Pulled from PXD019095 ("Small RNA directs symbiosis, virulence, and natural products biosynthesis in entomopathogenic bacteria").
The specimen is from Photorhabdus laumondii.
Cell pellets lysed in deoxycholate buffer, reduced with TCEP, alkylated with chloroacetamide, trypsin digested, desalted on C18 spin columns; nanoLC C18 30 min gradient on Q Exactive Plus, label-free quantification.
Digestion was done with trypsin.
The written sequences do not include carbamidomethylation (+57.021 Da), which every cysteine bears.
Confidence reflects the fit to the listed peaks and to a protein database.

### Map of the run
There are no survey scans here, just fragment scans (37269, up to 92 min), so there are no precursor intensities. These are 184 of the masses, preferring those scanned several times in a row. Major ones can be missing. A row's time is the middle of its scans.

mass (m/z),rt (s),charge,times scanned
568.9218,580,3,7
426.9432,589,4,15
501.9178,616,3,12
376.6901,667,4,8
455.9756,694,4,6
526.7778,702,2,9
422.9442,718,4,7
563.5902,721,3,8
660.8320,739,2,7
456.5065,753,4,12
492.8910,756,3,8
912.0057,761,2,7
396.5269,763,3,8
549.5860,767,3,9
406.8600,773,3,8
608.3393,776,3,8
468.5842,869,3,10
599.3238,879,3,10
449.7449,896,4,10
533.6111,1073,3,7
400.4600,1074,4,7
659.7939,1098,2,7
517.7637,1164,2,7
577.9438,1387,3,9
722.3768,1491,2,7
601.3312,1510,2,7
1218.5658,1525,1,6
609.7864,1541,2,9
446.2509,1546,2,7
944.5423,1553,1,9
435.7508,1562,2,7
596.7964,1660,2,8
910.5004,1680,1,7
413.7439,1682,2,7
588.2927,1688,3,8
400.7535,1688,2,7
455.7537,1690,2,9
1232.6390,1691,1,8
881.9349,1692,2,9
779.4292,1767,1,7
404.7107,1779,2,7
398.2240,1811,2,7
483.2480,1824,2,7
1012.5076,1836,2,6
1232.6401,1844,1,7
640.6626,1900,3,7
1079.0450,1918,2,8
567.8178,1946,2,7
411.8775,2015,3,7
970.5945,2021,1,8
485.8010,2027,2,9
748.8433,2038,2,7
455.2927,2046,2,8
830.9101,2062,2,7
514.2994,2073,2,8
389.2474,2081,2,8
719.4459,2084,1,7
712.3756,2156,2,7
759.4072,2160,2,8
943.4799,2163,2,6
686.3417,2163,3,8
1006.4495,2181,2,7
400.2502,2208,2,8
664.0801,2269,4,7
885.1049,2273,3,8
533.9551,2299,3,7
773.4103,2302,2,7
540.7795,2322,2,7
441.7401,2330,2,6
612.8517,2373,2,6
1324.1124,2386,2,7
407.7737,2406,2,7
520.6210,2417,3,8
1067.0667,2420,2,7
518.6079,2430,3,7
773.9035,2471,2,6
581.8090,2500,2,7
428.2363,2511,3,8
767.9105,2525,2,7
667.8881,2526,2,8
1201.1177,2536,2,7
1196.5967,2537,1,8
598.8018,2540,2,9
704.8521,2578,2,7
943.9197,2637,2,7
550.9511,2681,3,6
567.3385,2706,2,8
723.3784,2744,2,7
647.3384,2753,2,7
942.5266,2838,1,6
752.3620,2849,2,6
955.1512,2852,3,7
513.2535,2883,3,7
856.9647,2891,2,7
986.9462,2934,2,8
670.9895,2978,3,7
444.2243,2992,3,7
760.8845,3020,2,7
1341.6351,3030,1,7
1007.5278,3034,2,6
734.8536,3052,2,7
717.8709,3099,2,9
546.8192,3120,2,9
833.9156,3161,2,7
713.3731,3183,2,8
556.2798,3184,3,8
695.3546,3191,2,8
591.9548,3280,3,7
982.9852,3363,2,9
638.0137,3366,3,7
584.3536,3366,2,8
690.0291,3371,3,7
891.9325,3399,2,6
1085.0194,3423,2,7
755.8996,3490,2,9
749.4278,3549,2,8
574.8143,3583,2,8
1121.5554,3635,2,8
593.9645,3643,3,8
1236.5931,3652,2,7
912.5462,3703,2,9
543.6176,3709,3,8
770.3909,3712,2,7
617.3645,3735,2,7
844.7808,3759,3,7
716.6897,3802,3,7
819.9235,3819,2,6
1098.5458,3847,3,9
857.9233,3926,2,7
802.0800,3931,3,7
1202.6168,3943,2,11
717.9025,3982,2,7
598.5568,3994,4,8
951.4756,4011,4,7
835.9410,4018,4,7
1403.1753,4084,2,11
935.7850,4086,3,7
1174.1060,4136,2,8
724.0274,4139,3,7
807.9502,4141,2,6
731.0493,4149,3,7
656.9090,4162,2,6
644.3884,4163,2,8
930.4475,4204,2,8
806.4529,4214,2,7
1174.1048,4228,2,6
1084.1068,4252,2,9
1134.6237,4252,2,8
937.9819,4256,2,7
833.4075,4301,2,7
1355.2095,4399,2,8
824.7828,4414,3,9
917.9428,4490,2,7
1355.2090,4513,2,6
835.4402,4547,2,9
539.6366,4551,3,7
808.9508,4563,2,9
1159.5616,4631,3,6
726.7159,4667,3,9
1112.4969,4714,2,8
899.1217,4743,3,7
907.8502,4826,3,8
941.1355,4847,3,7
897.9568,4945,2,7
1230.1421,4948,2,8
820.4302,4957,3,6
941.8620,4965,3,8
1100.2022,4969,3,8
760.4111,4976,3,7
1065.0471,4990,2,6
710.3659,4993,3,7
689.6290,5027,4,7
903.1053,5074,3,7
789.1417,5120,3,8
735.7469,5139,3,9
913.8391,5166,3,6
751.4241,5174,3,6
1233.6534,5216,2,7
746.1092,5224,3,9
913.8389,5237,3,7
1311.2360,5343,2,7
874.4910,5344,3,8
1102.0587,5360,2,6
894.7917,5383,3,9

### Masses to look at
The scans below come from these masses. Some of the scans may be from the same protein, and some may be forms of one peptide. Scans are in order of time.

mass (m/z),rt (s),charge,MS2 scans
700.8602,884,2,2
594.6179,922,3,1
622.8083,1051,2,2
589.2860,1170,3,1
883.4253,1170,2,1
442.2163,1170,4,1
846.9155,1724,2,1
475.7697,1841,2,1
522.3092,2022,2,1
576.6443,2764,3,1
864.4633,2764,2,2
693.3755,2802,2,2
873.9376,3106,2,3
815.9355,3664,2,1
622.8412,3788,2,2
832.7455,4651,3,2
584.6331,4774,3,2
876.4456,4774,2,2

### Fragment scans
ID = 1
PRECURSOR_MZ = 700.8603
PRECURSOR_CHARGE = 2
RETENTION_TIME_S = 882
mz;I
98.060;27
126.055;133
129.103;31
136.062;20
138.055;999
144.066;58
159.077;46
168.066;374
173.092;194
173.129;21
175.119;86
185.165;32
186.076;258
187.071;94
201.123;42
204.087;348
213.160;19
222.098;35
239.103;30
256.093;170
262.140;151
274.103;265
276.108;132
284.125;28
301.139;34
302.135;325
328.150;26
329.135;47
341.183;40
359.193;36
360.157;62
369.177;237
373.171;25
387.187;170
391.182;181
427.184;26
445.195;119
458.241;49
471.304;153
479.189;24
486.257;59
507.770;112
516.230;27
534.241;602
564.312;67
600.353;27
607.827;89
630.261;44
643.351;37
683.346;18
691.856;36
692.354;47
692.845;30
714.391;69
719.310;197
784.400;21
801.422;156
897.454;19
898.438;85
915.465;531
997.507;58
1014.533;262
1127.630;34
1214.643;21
Marked peaks: 175.119 (y1); 471.304 (y4); 714.391 (y6); 801.422 (y7); 915.465 (y8); 458.241 (y8++); 1014.533 (y9); 507.770 (y9++); 564.312 (y10++); 1214.643 (y11); 607.827 (y11++); 643.351 (y12++); 187.071 (b2); 274.103 (b3); 387.187 (b4); 486.257 (b5); 784.400 (y7-NH3); 897.454 (y8-H2O); 898.438 (y8-NH3); 997.507 (y9-NH3); 256.093 (b3-H2O); 369.177 (b4-H2O); 159.077 (a2); 359.193 (a4); 691.856 (parent-H2O++); 692.354 (parent-NH3++); 692.845 (parent-NH3++ M+1)
Proposed peptides:
- DASLVNSNEPAKR (prob. 0.99)
From: Leucine--tRNA ligase (leuS, Q7N755)

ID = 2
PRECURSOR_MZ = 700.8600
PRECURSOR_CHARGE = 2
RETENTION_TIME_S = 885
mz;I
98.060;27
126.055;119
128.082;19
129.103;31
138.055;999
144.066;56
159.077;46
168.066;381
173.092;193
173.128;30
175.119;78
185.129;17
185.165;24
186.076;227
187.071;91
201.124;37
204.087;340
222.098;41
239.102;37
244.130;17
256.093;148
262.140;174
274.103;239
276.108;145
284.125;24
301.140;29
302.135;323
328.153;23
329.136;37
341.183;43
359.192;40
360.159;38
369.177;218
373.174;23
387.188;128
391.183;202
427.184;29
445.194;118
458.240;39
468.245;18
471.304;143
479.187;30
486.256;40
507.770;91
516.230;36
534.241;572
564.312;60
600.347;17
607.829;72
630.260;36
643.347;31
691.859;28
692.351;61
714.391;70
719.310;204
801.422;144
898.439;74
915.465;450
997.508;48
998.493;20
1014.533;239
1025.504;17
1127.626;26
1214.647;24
Same precursor as scan 1 and at about the same time. The peaks in common include that scan's y8, y8++, y9, y9++, y10++, y11, y11++ and y12++.
Marked peaks: 175.119 (y1); 471.304 (y4); 600.347 (y5); 714.391 (y6); 801.422 (y7); 915.465 (y8); 458.240 (y8++); 1014.533 (y9); 507.770 (y9++); 1127.626 (y10); 564.312 (y10++); 1214.647 (y11); 607.829 (y11++); 643.347 (y12++); 187.071 (b2); 274.103 (b3); 387.188 (b4); 486.256 (b5); 898.439 (y8-NH3); 997.508 (y9-NH3); 256.093 (b3-H2O); 369.177 (b4-H2O); 468.245 (b5-H2O); 159.077 (a2); 359.192 (a4); 691.859 (parent-H2O++); 692.351 (parent-NH3++)
Proposed peptides:
- DASLVNSNEPAKR (prob. 0.99)
From: Leucine--tRNA ligase (leuS, Q7N755)

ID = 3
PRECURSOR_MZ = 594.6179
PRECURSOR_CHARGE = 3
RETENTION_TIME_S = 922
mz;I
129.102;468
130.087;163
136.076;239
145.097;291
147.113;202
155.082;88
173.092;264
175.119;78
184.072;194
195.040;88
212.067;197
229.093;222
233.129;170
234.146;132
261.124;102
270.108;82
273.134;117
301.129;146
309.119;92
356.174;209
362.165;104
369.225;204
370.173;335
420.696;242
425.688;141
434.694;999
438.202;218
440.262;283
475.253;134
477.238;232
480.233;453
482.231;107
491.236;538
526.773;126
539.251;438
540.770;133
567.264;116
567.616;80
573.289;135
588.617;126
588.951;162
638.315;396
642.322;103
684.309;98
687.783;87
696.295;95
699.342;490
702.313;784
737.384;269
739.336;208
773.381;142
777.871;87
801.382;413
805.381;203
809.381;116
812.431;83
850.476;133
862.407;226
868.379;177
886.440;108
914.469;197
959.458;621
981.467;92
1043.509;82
Marked peaks: 147.113 (y1); 234.146 (y2); 438.202 (y4); 539.251 (y5); 702.313 (y6); 801.382 (y7); 914.469 (y8); 1043.509 (y9); 805.381 (y14++); 173.092 (b2); 273.134 (b5++); 739.336 (b7); 370.173 (b7++); 868.379 (b8); 434.694 (b8++); 981.467 (b9); 491.236 (b9++); 540.770 (b10++); 129.102 (y1-H2O); 130.087 (y1-NH3); 475.253 (y5-CH4SO); 261.124 (y5-H2O++); 638.315 (y6-CH4SO); 684.309 (y6-H2O); 737.384 (y7-CH4SO); 850.476 (y8-CH4SO); 773.381 (y14-CH4SO++); 155.082 (b2-H2O); 270.108 (b3-H2O); 425.688 (b8-H2O++); 482.231 (b9-H2O++); 145.097 (a2); 573.289 (parent-CH4SO+++); 588.617 (parent-H2O+++); 136.076 (imm Y); 588.951 (parent-H2O+++ M+1)
Proposed peptides:
- ATDKEGHELVYTGM(+15.99)SK (prob. 0.99)
From: Leucine--tRNA ligase (leuS, Q7N755)

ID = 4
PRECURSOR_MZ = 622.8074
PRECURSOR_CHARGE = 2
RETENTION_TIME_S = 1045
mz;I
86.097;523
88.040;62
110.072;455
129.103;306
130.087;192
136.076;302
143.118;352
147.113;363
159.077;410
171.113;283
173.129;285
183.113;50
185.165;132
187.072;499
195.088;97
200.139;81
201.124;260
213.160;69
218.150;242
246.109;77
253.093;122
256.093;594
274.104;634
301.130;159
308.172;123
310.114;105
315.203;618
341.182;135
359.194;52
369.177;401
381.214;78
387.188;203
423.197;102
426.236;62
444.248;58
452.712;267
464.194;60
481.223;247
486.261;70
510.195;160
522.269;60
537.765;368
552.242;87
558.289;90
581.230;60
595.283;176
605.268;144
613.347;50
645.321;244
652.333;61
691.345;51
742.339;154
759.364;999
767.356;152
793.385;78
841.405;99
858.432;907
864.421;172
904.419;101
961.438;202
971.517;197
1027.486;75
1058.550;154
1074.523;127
Against scan 2, the neutral mass is about 156.11 Da lighter. The peaks in common include that scan's b2, b3, b4 and b5. Moved by the same mass: scan 2's y4 to 315.203 (y3 here), y5 to 444.248 (y4 here), y6 to 558.289 (y5 here), y7 to 645.321 (y6 here), y8 to 759.364 (y7 here).
Marked peaks: 147.113 (y1); 218.150 (y2); 315.203 (y3); 444.248 (y4); 558.289 (y5); 645.321 (y6); 759.364 (y7); 858.432 (y8); 971.517 (y9); 1058.550 (y10); 187.072 (b2); 274.104 (b3); 387.188 (b4); 486.261 (b5); 129.103 (y1-H2O); 130.087 (y1-NH3); 200.139 (y2-H2O); 201.124 (y2-NH3); 426.236 (y4-H2O); 742.339 (y7-NH3); 841.405 (y8-NH3); 256.093 (b3-H2O); 369.177 (b4-H2O); 88.040 (a1); 159.077 (a2); 246.109 (a3); 359.194 (a4); 185.165 (internal LV-CO); 213.160 (internal LV); 86.097 (imm L/I)
Proposed peptides:
- DASLVNSNEPAK (prob. 0.99)
From: Leucine--tRNA ligase (leuS, Q7N755)

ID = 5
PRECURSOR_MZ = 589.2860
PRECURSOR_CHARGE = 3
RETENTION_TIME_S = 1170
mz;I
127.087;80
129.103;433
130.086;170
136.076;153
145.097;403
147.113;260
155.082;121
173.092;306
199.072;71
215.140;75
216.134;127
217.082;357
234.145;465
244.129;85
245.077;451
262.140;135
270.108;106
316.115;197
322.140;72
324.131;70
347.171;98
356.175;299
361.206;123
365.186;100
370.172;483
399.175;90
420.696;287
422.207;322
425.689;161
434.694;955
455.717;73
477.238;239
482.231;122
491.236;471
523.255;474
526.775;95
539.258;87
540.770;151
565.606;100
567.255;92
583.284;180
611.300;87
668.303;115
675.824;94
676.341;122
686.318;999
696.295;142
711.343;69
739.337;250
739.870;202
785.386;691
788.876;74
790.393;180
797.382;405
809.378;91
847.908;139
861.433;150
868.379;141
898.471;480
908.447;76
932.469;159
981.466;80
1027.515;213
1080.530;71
Relative to scan 3, this peptide measures about 16.00 Da lighter. Shared peaks include scan 3's b7++, b8, b8++, b9, b9++, b10++, y1 and y2. Shifted by that mass: scan 3's y4 to 422.207, y5 to 523.255, y6 to 686.318, y7 to 785.386, y8 to 898.471.
Marked peaks: 147.113 (y1); 234.145 (y2); 365.186 (y3); 422.207 (y4); 523.255 (y5); 686.318 (y6); 785.386 (y7); 898.471 (y8); 1027.515 (y9); 611.300 (y11++); 675.824 (y12++); 739.870 (y13++); 797.382 (y14++); 847.908 (y15++); 565.606 (y15+++); 173.092 (b2); 739.337 (b7); 370.172 (b7++); 868.379 (b8); 434.694 (b8++); 981.466 (b9); 491.236 (b9++); 1080.530 (b10); 540.770 (b10++); 129.103 (y1-H2O); 130.086 (y1-NH3); 216.134 (y2-H2O); 347.171 (y3-H2O); 668.303 (y6-H2O); 788.876 (y14-NH3++); 155.082 (b2-H2O); 270.108 (b3-H2O); 425.689 (b8-H2O++); 482.231 (b9-H2O++); 145.097 (a2); 711.343 (a7); 583.284 (parent-H2O+++); 199.072 (internal TD-H2O); 217.082 (internal TD); 244.129 (internal DK); 322.140 (internal YTG); 324.131 (internal EGH); 136.076 (imm Y)
Proposed peptides:
- ATDKEGHELVYTGMSK (prob. 0.99)
From: Leucine--tRNA ligase (leuS, Q7N755)

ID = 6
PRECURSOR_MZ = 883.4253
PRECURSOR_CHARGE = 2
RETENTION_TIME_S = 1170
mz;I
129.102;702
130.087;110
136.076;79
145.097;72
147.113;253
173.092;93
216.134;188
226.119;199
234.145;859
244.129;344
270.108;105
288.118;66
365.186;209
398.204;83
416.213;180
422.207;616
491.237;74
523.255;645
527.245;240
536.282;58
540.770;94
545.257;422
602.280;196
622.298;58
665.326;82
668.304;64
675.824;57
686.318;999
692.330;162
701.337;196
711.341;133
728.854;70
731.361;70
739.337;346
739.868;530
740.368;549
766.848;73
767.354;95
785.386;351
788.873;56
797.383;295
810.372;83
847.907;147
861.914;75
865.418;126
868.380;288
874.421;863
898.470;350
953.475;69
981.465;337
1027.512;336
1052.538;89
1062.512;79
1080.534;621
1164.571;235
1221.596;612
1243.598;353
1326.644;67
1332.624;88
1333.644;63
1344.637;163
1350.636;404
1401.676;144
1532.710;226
The same neutral mass as scan 5, in a different charge state and at about the same time. The peaks in common include scan 5's y6, y7, y8, y9, y12++, y13++, y14++ and y15++.
Marked peaks: 147.113 (y1); 234.145 (y2); 365.186 (y3); 422.207 (y4); 523.255 (y5); 686.318 (y6); 785.386 (y7); 898.470 (y8); 1027.512 (y9); 1164.571 (y10); 1221.596 (y11); 1350.636 (y12); 675.824 (y12++); 739.868 (y13++); 797.383 (y14++); 847.907 (y15++); 173.092 (b2); 288.118 (b3); 416.213 (b4); 545.257 (b5); 602.280 (b6); 739.337 (b7); 868.380 (b8); 981.465 (b9); 491.237 (b9++); 1080.534 (b10); 540.770 (b10++); 1243.598 (b11); 622.298 (b11++); 1344.637 (b12); 1401.676 (b13); 701.337 (b13++); 1532.710 (b14); 810.372 (b15++); 129.102 (y1-H2O); 130.087 (y1-NH3); 216.134 (y2-H2O); 668.304 (y6-H2O); 1332.624 (y12-H2O); 731.361 (y13-NH3++); 788.873 (y14-NH3++); 270.108 (b3-H2O); 398.204 (b4-H2O); 527.245 (b5-H2O); 1062.512 (b10-H2O); 1326.644 (b12-H2O); 692.330 (b13-H2O++); 145.097 (a2); 711.341 (a7); 953.475 (a9); 1052.538 (a10); 874.421 (parent-H2O++); 244.129 (internal DK); 136.076 (imm Y); 740.368 (y13++ M+1); 1333.644 (y12-H2O M+1)
Proposed peptides:
- ATDKEGHELVYTGMSK (prob. 0.99)
From: Leucine--tRNA ligase (leuS, Q7N755)

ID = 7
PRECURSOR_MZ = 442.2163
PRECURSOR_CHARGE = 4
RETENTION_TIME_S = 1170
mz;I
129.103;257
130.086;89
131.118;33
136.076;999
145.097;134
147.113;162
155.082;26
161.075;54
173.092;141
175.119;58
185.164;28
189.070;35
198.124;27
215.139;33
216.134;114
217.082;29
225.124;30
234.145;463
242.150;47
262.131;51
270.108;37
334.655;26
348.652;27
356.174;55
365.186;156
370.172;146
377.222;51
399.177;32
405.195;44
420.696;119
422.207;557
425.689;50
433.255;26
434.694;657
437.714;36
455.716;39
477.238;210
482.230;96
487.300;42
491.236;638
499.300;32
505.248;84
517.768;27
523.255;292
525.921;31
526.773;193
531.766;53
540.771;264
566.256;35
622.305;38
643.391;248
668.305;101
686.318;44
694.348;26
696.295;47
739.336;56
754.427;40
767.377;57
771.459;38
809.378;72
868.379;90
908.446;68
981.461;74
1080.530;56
Same neutral mass as scan 6, in a different charge state and at about the same time. Recurring here: scan 6's b10++, b11++, y1, y2, y3, y4, y5 and y6.
Marked peaks: 147.113 (y1); 234.145 (y2); 365.186 (y3); 422.207 (y4); 523.255 (y5); 262.131 (y5++); 686.318 (y6); 173.092 (b2); 739.336 (b7); 370.172 (b7++); 868.379 (b8); 434.694 (b8++); 981.461 (b9); 491.236 (b9++); 1080.530 (b10); 540.771 (b10++); 622.305 (b11++); 129.103 (y1-H2O); 130.086 (y1-NH3); 216.134 (y2-H2O); 505.248 (y5-H2O); 668.305 (y6-H2O); 334.655 (y6-H2O++); 767.377 (y7-H2O); 155.082 (b2-H2O); 270.108 (b3-H2O); 425.689 (b8-H2O++); 482.230 (b9-H2O++); 531.766 (b10-H2O++); 145.097 (a2); 437.714 (parent-H2O++++); 161.075 (internal GM-CO); 189.070 (internal GM); 217.082 (internal TD); 136.076 (imm Y)
Proposed peptides:
- ATDKEGHELVYTGMSK (prob. 0.99)
From: Leucine--tRNA ligase (leuS, Q7N755)

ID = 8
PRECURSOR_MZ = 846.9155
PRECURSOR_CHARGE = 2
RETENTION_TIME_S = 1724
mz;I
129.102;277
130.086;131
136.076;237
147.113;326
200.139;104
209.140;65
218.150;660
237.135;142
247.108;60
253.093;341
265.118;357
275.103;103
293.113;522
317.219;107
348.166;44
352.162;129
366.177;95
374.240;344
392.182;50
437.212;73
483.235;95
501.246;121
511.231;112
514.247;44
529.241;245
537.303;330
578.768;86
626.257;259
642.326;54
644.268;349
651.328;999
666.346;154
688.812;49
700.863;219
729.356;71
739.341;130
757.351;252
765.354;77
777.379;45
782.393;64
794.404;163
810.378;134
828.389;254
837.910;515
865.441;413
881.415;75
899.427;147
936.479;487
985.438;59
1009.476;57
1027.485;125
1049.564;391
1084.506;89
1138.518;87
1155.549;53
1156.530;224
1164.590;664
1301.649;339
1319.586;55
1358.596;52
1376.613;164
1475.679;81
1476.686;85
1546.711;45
Marked peaks: 147.113 (y1); 218.150 (y2); 317.219 (y3); 374.240 (y4); 537.303 (y5); 666.346 (y6); 794.404 (y7); 865.441 (y8); 936.479 (y9); 1049.564 (y10); 1164.590 (y11); 1301.649 (y12); 651.328 (y12++); 700.863 (y13++); 782.393 (y14++); 293.113 (b2); 392.182 (b3); 529.241 (b4); 644.268 (b5); 757.351 (b6); 828.389 (b7); 899.427 (b8); 1027.485 (b9); 514.247 (b9++); 1156.530 (b10); 578.768 (b10++); 1319.586 (b11); 1376.613 (b12); 688.812 (b12++); 1475.679 (b13); 1546.711 (b14); 129.102 (y1-H2O); 130.086 (y1-NH3); 200.139 (y2-H2O); 777.379 (y7-NH3); 642.326 (y12-H2O++); 275.103 (b2-H2O); 511.231 (b4-H2O); 626.257 (b5-H2O); 739.341 (b6-H2O); 810.378 (b7-H2O); 881.415 (b8-H2O); 1009.476 (b9-H2O); 1138.518 (b10-H2O); 1358.596 (b12-H2O); 765.354 (b14-NH3++); 265.118 (a2); 501.246 (a4); 729.356 (a6); 837.910 (parent-H2O++); 209.140 (internal VH-CO); 237.135 (internal VH); 253.093 (internal HD); 352.162 (internal VHD); 366.177 (internal HDL); 437.212 (internal HDLA); 136.076 (imm Y); 1476.686 (b13 M+1)
Proposed peptides:
- EYVHDLAAQEYGVAK (prob. 0.99)
From: Leucine--tRNA ligase (leuS, Q7N755)

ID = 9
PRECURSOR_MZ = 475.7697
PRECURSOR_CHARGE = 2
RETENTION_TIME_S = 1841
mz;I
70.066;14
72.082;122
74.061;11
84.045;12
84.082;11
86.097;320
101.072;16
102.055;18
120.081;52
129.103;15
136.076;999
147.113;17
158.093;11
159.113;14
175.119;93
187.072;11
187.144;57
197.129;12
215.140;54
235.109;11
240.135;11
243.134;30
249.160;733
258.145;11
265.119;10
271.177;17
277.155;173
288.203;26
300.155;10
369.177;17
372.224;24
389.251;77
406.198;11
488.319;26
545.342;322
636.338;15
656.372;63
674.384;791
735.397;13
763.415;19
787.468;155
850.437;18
Marked peaks: 175.119 (y1); 288.203 (y2); 389.251 (y3); 488.319 (y4); 545.342 (y5); 674.384 (y6); 787.468 (y7); 277.155 (b2); 406.198 (b3); 158.093 (y1-NH3); 271.177 (y2-NH3); 372.224 (y3-NH3); 656.372 (y6-H2O); 249.160 (a2); 187.072 (internal EG); 187.144 (internal TI-CO); 197.129 (internal TI-H2O); 215.140 (internal TI); 240.135 (internal GVT-H2O); 243.134 (internal LE); 258.145 (internal GVT); 300.155 (internal LEG); 72.082 (imm V); 74.061 (imm T); 84.045 (imm E-H2O); 86.097 (imm L/I); 102.055 (imm E); 136.076 (imm Y)
Proposed peptides:
- YLEGVTIR (prob. 0.99)
From: Leucine--tRNA ligase (leuS, Q7N755)

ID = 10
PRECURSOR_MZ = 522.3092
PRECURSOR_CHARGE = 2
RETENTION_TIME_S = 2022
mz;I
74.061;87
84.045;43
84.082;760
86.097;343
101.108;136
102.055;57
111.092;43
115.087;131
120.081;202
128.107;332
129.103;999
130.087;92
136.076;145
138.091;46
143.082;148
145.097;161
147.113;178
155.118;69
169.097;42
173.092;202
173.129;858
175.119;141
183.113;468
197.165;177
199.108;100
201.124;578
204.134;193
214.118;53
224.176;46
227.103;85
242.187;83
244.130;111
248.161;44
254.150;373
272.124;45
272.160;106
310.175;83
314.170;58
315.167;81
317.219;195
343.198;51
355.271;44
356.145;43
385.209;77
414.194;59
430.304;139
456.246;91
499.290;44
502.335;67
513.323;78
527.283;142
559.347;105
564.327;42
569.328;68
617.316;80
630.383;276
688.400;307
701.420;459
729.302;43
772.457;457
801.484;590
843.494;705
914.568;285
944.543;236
Marked peaks: 147.113 (y1); 204.134 (y2); 317.219 (y3); 430.304 (y4); 559.347 (y5); 630.383 (y6); 701.420 (y7); 772.457 (y8); 843.494 (y9); 944.543 (y10); 201.124 (b2); 272.160 (b3); 343.198 (b4); 129.103 (y1-H2O); 130.087 (y1-NH3); 183.113 (b2-H2O); 254.150 (b3-H2O); 173.129 (a2); 115.087 (internal AA-CO); 143.082 (internal AA); 145.097 (internal TA-CO); 173.092 (internal TA); 214.118 (internal AAA); 244.130 (internal TAA); 272.124 (internal AAE); 314.170 (internal AEL); 315.167 (internal TAAA); 385.209 (internal AAEL); 74.061 (imm T); 84.045 (imm E-H2O); 84.082 (imm K-NH3); 86.097 (imm L/I); 101.108 (imm K); 102.055 (imm E)
Proposed peptides:
- VTAAAAELLGK (prob. 0.99)
From: Dihydrodipicolinate synthase family protein (GPY51_00750, A0A6L9JDY1)
Probable second peptide in the scan: KLLGETLLR [z=2] - 175.119 (y1); 242.187 (b2); 355.271 (b3); 502.335 (y4); 688.400 (y6); 801.484 (y7); 914.568 (y8)

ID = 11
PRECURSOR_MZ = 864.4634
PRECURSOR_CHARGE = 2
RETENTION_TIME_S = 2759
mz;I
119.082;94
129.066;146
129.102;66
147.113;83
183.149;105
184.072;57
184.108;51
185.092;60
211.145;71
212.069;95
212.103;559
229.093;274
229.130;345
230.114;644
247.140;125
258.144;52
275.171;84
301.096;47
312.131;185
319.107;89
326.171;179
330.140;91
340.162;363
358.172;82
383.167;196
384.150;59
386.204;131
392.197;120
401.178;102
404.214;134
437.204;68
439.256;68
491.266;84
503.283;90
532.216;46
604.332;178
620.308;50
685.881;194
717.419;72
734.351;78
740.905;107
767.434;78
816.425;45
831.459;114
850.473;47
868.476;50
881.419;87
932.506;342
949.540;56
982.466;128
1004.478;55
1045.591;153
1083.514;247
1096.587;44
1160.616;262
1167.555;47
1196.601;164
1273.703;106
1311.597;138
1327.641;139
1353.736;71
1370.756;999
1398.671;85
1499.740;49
Marked peaks: 147.113 (y1); 275.171 (y2); 404.214 (y3); 503.283 (y4); 604.332 (y5); 717.419 (y6); 831.459 (y7); 932.506 (y8); 1045.591 (y9); 1160.616 (y10); 1273.703 (y11); 1370.756 (y12); 685.881 (y12++); 129.066 (b2); 230.114 (b3); 358.172 (b4); 129.102 (y1-H2O); 258.144 (y2-NH3); 386.204 (y3-H2O); 1353.736 (y12-NH3); 740.905 (y13-H2O++); 212.103 (b3-H2O); 340.162 (b4-H2O); 183.149 (internal PL-CO); 211.145 (internal PL); 326.171 (internal PLD); 439.256 (internal PLDI)
Proposed peptides:
- GATQPLDITNLTVEQK (prob. 0.99)
From: Leucine--tRNA ligase (leuS, Q7N755)

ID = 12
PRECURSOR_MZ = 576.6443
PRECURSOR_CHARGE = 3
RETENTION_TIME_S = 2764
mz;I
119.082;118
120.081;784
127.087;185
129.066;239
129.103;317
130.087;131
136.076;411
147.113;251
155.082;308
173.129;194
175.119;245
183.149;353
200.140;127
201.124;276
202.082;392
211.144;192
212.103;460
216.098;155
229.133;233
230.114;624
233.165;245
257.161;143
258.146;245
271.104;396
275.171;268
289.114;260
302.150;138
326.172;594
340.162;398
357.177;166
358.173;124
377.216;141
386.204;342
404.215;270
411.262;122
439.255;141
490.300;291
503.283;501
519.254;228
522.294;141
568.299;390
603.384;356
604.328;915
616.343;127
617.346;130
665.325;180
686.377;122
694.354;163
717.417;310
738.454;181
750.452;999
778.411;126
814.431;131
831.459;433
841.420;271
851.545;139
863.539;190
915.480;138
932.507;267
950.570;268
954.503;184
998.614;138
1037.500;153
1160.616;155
The same neutral mass as scan 11, at another charge and at about the same time. The peaks in common include that scan's y2, y3, y4, y5, y6, y7, y8 and y10.
Marked peaks: 147.113 (y1); 275.171 (y2); 404.215 (y3); 503.283 (y4); 604.328 (y5); 717.417 (y6); 831.459 (y7); 932.507 (y8); 1160.616 (y10); 129.066 (b2); 230.114 (b3); 358.173 (b4); 129.103 (y1-H2O); 130.087 (y1-NH3); 257.161 (y2-H2O); 258.146 (y2-NH3); 386.204 (y3-H2O); 814.431 (y7-NH3); 915.480 (y8-NH3); 212.103 (b3-H2O); 340.162 (b4-H2O); 665.325 (b7-H2O); 778.411 (b8-H2O); 326.172 (internal PLD); 357.177 (internal VEQ); 439.255 (internal PLDI)
Proposed peptides:
- GATQPLDITNLTVEQK (prob. 0.99)
From: Leucine--tRNA ligase (leuS, Q7N755)

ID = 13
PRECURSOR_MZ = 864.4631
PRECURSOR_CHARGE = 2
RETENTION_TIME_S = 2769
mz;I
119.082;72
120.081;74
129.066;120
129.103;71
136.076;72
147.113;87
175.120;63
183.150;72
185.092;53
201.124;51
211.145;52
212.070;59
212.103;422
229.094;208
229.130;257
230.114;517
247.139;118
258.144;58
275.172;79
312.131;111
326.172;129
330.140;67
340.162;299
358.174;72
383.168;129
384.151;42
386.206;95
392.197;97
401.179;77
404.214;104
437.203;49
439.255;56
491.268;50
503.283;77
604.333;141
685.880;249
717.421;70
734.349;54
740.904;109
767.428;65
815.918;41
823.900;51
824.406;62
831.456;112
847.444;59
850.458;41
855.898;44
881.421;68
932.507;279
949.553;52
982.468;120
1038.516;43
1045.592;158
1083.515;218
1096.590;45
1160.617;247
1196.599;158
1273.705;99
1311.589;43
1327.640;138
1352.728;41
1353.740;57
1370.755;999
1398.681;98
Same neutral mass as scan 12, in a different charge state and at about the same time. The peaks in common include that scan's y2, y3, y4, y5, y6, y7, y8 and y10.
Marked peaks: 147.113 (y1); 275.172 (y2); 404.214 (y3); 503.283 (y4); 604.333 (y5); 717.421 (y6); 831.456 (y7); 932.507 (y8); 1045.592 (y9); 1160.617 (y10); 1273.705 (y11); 1370.755 (y12); 685.880 (y12++); 129.066 (b2); 230.114 (b3); 358.174 (b4); 129.103 (y1-H2O); 258.144 (y2-NH3); 386.206 (y3-H2O); 1353.740 (y12-NH3); 740.904 (y13-H2O++); 212.103 (b3-H2O); 340.162 (b4-H2O); 183.150 (internal PL-CO); 201.124 (internal TV); 211.145 (internal PL); 326.172 (internal PLD); 439.255 (internal PLDI)
Proposed peptides:
- GATQPLDITNLTVEQK (prob. 0.99)
From: Leucine--tRNA ligase (leuS, Q7N755)

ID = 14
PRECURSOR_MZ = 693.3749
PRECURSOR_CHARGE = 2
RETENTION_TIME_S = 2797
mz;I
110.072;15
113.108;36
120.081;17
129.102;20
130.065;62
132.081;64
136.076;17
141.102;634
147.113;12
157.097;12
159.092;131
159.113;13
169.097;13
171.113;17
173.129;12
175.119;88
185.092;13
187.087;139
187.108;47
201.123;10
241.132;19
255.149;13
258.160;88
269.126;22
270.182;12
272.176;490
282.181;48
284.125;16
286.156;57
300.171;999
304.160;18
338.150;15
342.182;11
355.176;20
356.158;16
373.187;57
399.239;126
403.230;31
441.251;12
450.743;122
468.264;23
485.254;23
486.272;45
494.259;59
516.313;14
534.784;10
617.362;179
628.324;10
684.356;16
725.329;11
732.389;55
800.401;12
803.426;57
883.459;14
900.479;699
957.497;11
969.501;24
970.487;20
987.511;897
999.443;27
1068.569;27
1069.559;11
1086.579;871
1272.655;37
Marked peaks: 175.119 (y1); 304.160 (y2); 403.230 (y3); 516.313 (y4); 617.362 (y5); 732.389 (y6); 803.426 (y7); 900.479 (y8); 450.743 (y8++); 987.511 (y9); 494.259 (y9++); 1086.579 (y10); 1272.655 (y11); 300.171 (b2); 399.239 (b3); 486.272 (b4); 286.156 (y2-H2O); 883.459 (y8-NH3); 969.501 (y9-H2O); 970.487 (y9-NH3); 485.254 (y9-H2O++); 1068.569 (y10-H2O); 1069.559 (y10-NH3); 534.784 (y10-H2O++); 628.324 (y11-NH3++); 468.264 (b4-H2O); 272.176 (a2); 141.102 (internal PA-CO); 157.097 (internal SP-CO); 159.113 (internal VS-CO); 169.097 (internal PA); 185.092 (internal SP); 187.108 (internal VS); 284.125 (internal PAD); 355.176 (internal WVS-H2O); 373.187 (internal WVS); 159.092 (imm W)
Proposed peptides:
- IWVSPADTIVER (prob. 0.99)
From: Leucine--tRNA ligase (leuS, Q7N755)

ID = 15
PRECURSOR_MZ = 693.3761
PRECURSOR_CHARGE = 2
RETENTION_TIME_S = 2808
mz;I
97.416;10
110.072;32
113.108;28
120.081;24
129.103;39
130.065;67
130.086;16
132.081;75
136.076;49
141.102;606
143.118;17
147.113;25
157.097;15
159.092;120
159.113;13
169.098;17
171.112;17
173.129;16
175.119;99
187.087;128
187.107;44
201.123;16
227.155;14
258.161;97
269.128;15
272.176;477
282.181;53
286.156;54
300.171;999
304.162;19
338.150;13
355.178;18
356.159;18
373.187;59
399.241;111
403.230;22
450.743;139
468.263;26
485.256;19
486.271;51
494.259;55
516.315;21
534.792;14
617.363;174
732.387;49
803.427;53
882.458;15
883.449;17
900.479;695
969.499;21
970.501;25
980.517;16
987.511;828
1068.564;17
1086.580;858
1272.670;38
Same precursor as scan 14 and at about the same time. Recurring here: that scan's y6, y7, y8, y8++, y9, y9++, y10 and y11.
Marked peaks: 175.119 (y1); 304.162 (y2); 403.230 (y3); 516.315 (y4); 617.363 (y5); 732.387 (y6); 803.427 (y7); 900.479 (y8); 450.743 (y8++); 987.511 (y9); 494.259 (y9++); 1086.580 (y10); 1272.670 (y11); 300.171 (b2); 399.241 (b3); 486.271 (b4); 286.156 (y2-H2O); 883.449 (y8-NH3); 969.499 (y9-H2O); 485.256 (y9-H2O++); 1068.564 (y10-H2O); 534.792 (y10-H2O++); 468.263 (b4-H2O); 272.176 (a2); 141.102 (internal PA-CO); 159.113 (internal VS-CO); 169.098 (internal PA); 187.107 (internal VS); 355.178 (internal WVS-H2O); 373.187 (internal WVS); 159.092 (imm W); 970.501 (y9-H2O M+1)
Proposed peptides:
- IWVSPADTIVER (prob. 0.99)
From: Leucine--tRNA ligase (leuS, Q7N755)

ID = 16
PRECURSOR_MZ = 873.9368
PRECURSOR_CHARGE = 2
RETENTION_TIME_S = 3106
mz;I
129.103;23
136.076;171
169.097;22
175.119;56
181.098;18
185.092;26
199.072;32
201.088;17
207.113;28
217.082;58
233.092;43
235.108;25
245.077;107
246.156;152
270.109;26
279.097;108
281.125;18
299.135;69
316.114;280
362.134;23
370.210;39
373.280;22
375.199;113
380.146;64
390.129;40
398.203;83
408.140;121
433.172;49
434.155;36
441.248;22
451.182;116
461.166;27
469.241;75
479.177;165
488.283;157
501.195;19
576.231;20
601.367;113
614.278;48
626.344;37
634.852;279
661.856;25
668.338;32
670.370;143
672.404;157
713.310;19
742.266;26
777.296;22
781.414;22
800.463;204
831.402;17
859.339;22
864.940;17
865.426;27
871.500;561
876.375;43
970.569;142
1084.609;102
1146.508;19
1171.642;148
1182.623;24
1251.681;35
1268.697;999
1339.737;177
Marked peaks: nothing assigned
Proposed peptides: no confident match

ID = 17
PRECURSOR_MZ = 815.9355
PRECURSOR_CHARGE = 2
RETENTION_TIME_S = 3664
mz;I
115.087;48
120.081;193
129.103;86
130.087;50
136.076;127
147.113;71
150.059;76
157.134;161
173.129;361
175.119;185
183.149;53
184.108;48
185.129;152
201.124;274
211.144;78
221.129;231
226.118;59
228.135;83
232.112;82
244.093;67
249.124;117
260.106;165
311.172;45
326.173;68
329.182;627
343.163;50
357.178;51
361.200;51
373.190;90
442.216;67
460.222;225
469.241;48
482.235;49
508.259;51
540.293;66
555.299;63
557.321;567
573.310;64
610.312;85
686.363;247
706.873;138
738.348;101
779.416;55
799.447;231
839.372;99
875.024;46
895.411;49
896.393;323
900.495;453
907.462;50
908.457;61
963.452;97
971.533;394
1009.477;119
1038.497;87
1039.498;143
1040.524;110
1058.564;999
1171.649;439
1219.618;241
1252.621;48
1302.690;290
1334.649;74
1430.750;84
Marked peaks: 175.119 (y1); 361.200 (y2); 557.321 (y4); 686.363 (y5); 799.447 (y6); 900.495 (y7); 971.533 (y8); 1058.564 (y9); 1302.690 (y11); 1430.750 (y12); 201.124 (b2); 329.182 (b3); 460.222 (b4); 573.310 (b5); 540.293 (y4-NH3); 706.873 (y12-H2O++); 311.172 (b3-H2O); 442.216 (b4-H2O); 555.299 (b5-H2O); 173.129 (a2); 228.135 (internal VQ); 232.112 (internal QM-CO); 260.106 (internal QM); 326.173 (internal EPV); 373.190 (internal QML)
Proposed peptides:
- TVQMLSATLEPVWR (prob. 0.99)
From: Dihydrodipicolinate synthase family protein (GPY51_00750, A0A6L9JDY1)

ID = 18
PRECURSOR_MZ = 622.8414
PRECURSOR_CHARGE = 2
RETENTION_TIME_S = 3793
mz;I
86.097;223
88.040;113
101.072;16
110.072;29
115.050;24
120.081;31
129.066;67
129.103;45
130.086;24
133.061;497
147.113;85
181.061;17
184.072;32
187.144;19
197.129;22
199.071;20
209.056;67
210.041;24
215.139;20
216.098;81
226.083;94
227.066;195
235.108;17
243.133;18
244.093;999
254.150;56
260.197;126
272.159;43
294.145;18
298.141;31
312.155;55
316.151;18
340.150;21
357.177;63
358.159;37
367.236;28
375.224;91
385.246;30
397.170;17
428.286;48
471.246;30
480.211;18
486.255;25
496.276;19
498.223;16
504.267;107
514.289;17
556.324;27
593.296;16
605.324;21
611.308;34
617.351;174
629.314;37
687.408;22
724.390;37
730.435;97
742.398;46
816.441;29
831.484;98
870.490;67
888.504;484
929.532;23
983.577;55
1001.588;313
Marked peaks: 147.113 (y1); 260.197 (y2); 375.224 (y3); 504.267 (y4); 617.351 (y5); 730.435 (y6); 831.484 (y7); 888.504 (y8); 1001.588 (y9); 244.093 (b2); 357.177 (b3); 129.103 (y1-H2O); 130.086 (y1-NH3); 486.255 (y4-H2O); 983.577 (y9-H2O); 556.324 (y10-H2O++); 226.083 (b2-H2O); 227.066 (b2-NH3); 340.150 (b3-NH3); 397.170 (b4-NH3); 498.223 (b5-NH3); 611.308 (b6-NH3); 724.390 (b7-NH3); 88.040 (a1); 216.098 (a2); 187.144 (internal TI-CO); 197.129 (internal TI-H2O); 215.139 (internal TI); 243.133 (internal LE); 254.150 (internal LGT-H2O); 272.159 (internal LGT); 358.159 (internal LED); 385.246 (internal LGTI); 471.246 (internal ILED); 86.097 (imm L/I); 101.072 (imm Q)
Proposed peptides:
- DQLGTILEDLK (prob. 0.99)
From: Dihydrodipicolinate synthase family protein (GPY51_00750, A0A6L9JDY1)
Probable second peptide in the scan: DSILEAIDAGIK [z=2] - 316.151 (b3); 629.314 (b6); 687.408 (y7); 742.398 (b7); 816.441 (y8); 929.532 (y9)

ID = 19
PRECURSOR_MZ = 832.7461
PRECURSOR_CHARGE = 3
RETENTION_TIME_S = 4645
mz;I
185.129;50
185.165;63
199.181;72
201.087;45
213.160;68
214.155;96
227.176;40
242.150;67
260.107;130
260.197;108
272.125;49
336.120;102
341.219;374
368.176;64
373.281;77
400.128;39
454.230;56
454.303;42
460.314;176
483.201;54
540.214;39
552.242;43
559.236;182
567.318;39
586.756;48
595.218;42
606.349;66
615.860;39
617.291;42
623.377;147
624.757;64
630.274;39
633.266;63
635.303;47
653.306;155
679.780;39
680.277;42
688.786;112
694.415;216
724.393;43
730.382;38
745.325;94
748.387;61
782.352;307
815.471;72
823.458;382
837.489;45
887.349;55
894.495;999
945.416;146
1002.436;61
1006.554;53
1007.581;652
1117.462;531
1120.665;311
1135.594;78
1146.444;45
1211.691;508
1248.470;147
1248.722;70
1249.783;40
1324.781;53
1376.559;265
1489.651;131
Marked peaks: nothing assigned
Proposed peptides: no reliable match
Part of the spectrum fits: MVHNGIEYGDMQLIAEAYSLLK [z=3] - 260.197 (y2); 368.176 (b3); 373.281 (y3); 460.314 (y4); 623.377 (y5); 694.415 (y6); 823.458 (y7); 894.495 (y8); 1007.581 (y9); 1120.665 (y10); 1248.722 (y11)

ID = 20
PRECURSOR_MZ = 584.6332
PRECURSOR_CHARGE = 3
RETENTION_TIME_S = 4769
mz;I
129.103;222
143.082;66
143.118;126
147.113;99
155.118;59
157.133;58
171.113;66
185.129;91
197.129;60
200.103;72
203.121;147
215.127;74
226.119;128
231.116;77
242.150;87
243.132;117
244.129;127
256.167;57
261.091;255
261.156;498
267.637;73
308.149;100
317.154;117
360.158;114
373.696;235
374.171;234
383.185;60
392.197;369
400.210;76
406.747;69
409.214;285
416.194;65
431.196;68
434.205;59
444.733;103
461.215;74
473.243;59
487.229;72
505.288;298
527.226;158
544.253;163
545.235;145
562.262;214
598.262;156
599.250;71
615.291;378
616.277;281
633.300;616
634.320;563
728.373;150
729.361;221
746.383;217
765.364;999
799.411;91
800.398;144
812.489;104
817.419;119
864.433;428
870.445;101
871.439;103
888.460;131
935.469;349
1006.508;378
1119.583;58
Marked peaks: 147.113 (y1); 261.156 (y2); 392.197 (y3); 634.320 (y5); 765.364 (y6); 383.185 (y6++); 864.433 (y7); 935.469 (y8); 1006.508 (y9); 1119.583 (y10); 200.103 (b2); 461.215 (b4); 562.262 (b5); 633.300 (b6); 746.383 (b7); 817.419 (b8); 888.460 (b9); 129.103 (y1-H2O); 244.129 (y2-NH3); 544.253 (b5-H2O); 545.235 (b5-NH3); 615.291 (b6-H2O); 616.277 (b6-NH3); 728.373 (b7-H2O); 729.361 (b7-NH3); 799.411 (b8-H2O); 800.398 (b8-NH3); 870.445 (b9-H2O); 871.439 (b9-NH3); 143.082 (internal AA); 143.118 (internal AV-CO); 157.133 (internal AI-CO); 171.113 (internal AV); 185.129 (internal AI); 203.121 (internal VM-CO); 231.116 (internal VM); 242.150 (internal AAV); 243.132 (internal EL); 256.167 (internal AIA); 261.091 (internal ME); 360.158 (internal VME); 374.171 (internal MEL); 431.196 (internal AVME); 434.205 (internal AFNT); 473.243 (internal VMEL)
Proposed peptides:
- QAFNTAIAAVMELMNK (prob. 0.99)
From: Leucine--tRNA ligase (leuS, Q7N755)

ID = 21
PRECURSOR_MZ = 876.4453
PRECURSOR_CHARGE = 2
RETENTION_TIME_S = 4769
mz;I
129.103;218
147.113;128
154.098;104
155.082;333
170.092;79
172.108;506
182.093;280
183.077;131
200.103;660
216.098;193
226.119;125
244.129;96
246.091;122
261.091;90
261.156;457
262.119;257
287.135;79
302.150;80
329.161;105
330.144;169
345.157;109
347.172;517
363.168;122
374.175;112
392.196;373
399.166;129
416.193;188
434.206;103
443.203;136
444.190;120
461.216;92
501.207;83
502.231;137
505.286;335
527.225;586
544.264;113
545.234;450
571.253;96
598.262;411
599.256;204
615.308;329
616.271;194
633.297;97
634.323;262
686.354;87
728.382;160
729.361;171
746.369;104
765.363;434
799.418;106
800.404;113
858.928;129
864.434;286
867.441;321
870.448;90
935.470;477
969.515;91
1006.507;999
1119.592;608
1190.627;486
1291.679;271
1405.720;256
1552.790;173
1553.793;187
Same neutral mass as scan 20, in a different charge state and at about the same time. Recurring here: that scan's y2, y3, y5, y6, y7, y8, y9 and y10.
Marked peaks: 147.113 (y1); 261.156 (y2); 392.196 (y3); 505.286 (y4); 634.323 (y5); 765.363 (y6); 864.434 (y7); 935.470 (y8); 1006.507 (y9); 1119.592 (y10); 1190.627 (y11); 1291.679 (y12); 1405.720 (y13); 1552.790 (y14); 200.103 (b2); 347.172 (b3); 461.216 (b4); 633.297 (b6); 129.103 (y1-H2O); 244.129 (y2-NH3); 182.093 (b2-H2O); 183.077 (b2-NH3); 329.161 (b3-H2O); 330.144 (b3-NH3); 443.203 (b4-H2O); 444.190 (b4-NH3); 545.234 (b5-NH3); 616.271 (b6-NH3); 729.361 (b7-NH3); 799.418 (b8-H2O); 870.448 (b9-H2O); 969.515 (b10-H2O); 172.108 (a2); 867.441 (parent-H2O++); 216.098 (internal NT); 246.091 (internal MN); 261.091 (internal ME); 262.119 (internal FN); 287.135 (internal NTA); 302.150 (internal AVM); 345.157 (internal FNT-H2O); 363.168 (internal FNT); 374.175 (internal MEL); 434.206 (internal AFNT); 1553.793 (y14 M+1)
Proposed peptides:
- QAFNTAIAAVMELMNK (prob. 0.99)
From: Leucine--tRNA ligase (leuS, Q7N755)

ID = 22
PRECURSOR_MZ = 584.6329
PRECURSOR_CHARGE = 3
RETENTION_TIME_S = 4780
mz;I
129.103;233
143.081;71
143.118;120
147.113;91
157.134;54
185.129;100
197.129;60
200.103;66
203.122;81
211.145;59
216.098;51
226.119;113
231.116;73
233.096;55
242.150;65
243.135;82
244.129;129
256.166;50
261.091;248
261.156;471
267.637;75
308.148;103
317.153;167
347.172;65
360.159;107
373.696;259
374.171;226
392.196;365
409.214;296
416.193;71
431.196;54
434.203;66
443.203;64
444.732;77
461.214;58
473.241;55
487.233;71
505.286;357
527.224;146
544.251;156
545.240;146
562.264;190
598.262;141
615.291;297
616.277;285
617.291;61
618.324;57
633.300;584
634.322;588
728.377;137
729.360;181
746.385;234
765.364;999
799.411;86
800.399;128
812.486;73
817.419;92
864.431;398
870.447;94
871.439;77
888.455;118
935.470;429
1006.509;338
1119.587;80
Same neutral mass as scan 21, at another charge and at about the same time. The peaks in common include that scan's y3, y4, y5, y6, y7, y8, y9 and y10.
Marked peaks: 147.113 (y1); 261.156 (y2); 392.196 (y3); 505.286 (y4); 634.322 (y5); 765.364 (y6); 864.431 (y7); 935.470 (y8); 1006.509 (y9); 1119.587 (y10); 200.103 (b2); 347.172 (b3); 461.214 (b4); 562.264 (b5); 633.300 (b6); 746.385 (b7); 817.419 (b8); 888.455 (b9); 129.103 (y1-H2O); 244.129 (y2-NH3); 617.291 (y5-NH3); 443.203 (b4-H2O); 544.251 (b5-H2O); 545.240 (b5-NH3); 615.291 (b6-H2O); 616.277 (b6-NH3); 728.377 (b7-H2O); 729.360 (b7-NH3); 799.411 (b8-H2O); 800.399 (b8-NH3); 870.447 (b9-H2O); 871.439 (b9-NH3); 143.081 (internal AA); 157.134 (internal AI-CO); 185.129 (internal AI); 203.122 (internal VM-CO); 216.098 (internal NT); 231.116 (internal VM); 233.096 (internal ME-CO); 242.150 (internal AAV); 243.135 (internal EL); 256.166 (internal AIA); 261.091 (internal ME); 360.159 (internal VME); 374.171 (internal MEL); 431.196 (internal AVME); 434.203 (internal AFNT); 473.241 (internal VMEL)
Proposed peptides:
- QAFNTAIAAVMELMNK (prob. 0.99)
From: Leucine--tRNA ligase (leuS, Q7N755)

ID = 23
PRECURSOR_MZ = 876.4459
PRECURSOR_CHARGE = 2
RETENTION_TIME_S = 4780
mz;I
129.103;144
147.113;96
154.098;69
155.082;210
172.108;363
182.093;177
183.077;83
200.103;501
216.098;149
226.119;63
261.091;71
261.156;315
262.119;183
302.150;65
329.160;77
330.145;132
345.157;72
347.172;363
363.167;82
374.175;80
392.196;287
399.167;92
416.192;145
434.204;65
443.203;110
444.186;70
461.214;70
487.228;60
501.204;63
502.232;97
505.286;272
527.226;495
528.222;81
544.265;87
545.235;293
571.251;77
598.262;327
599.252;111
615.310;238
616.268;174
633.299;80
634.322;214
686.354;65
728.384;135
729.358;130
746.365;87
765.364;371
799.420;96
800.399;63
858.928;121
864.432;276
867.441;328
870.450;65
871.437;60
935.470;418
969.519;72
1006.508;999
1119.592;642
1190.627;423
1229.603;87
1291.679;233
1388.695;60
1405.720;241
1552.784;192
Same neutral mass as scan 22, at another charge and at about the same time. The peaks in common include scan 22's y3, y4, y5, y6, y7, y8, y9 and y10.
Marked peaks: 147.113 (y1); 261.156 (y2); 392.196 (y3); 505.286 (y4); 634.322 (y5); 765.364 (y6); 864.432 (y7); 935.470 (y8); 1006.508 (y9); 1119.592 (y10); 1190.627 (y11); 1291.679 (y12); 1405.720 (y13); 1552.784 (y14); 200.103 (b2); 347.172 (b3); 461.214 (b4); 633.299 (b6); 129.103 (y1-H2O); 1388.695 (y13-NH3); 182.093 (b2-H2O); 183.077 (b2-NH3); 329.160 (b3-H2O); 330.145 (b3-NH3); 443.203 (b4-H2O); 444.186 (b4-NH3); 545.235 (b5-NH3); 616.268 (b6-NH3); 729.358 (b7-NH3); 800.399 (b8-NH3); 870.450 (b9-H2O); 871.437 (b9-NH3); 969.519 (b10-H2O); 1229.603 (b12-H2O); 172.108 (a2); 867.441 (parent-H2O++); 216.098 (internal NT); 261.091 (internal ME); 262.119 (internal FN); 302.150 (internal AVM); 345.157 (internal FNT-H2O); 363.167 (internal FNT); 374.175 (internal MEL); 434.204 (internal AFNT)
Proposed peptides:
- QAFNTAIAAVMELMNK (prob. 0.99)
From: Leucine--tRNA ligase (leuS, Q7N755)

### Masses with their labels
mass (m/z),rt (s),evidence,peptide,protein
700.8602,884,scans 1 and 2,DASLVNSNEPAKR,leuS
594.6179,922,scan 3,ATDKEGHELVYTGM(+15.99)SK,leuS
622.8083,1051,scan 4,DASLVNSNEPAK,leuS
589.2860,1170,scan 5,ATDKEGHELVYTGMSK,leuS
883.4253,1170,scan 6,ATDKEGHELVYTGMSK,leuS
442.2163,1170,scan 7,ATDKEGHELVYTGMSK,leuS
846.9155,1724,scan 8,EYVHDLAAQEYGVAK,leuS
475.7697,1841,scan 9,YLEGVTIR,leuS
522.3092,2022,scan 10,VTAAAAELLGK,Dihydrodipicolinate synthase family protein (A0A6L9JDY1)
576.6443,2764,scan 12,GATQPLDITNLTVEQK,leuS
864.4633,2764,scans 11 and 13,GATQPLDITNLTVEQK,leuS
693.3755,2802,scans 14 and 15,IWVSPADTIVER,leuS
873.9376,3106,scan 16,unassigned,-
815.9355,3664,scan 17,TVQMLSATLEPVWR,Dihydrodipicolinate synthase family protein (A0A6L9JDY1)
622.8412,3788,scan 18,DQLGTILEDLK,Dihydrodipicolinate synthase family protein (A0A6L9JDY1)
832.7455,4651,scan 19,unassigned,-
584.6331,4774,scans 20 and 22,QAFNTAIAAVMELMNK,leuS
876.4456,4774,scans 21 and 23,QAFNTAIAAVMELMNK,leuS

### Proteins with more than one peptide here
- Scans 1, 2, 3, 4, 5, 6, 7, 8, 9, 11, 12, 13, 14, 15, 20, 21, 22 and 23: 8 peptides of Leucine--tRNA ligase (leuS, Q7N755). These scans cover residues 550-562, 584-595, 604-619, 684-699, 720-735 and 823-845 of its 860 residues.
- Scans 10, 17 and 18: 3 peptides of Dihydrodipicolinate synthase family protein (GPY51_00750, A0A6L9JDY1). These scans cover residues 232-245, 255-265 and 284-294 of its 297 residues.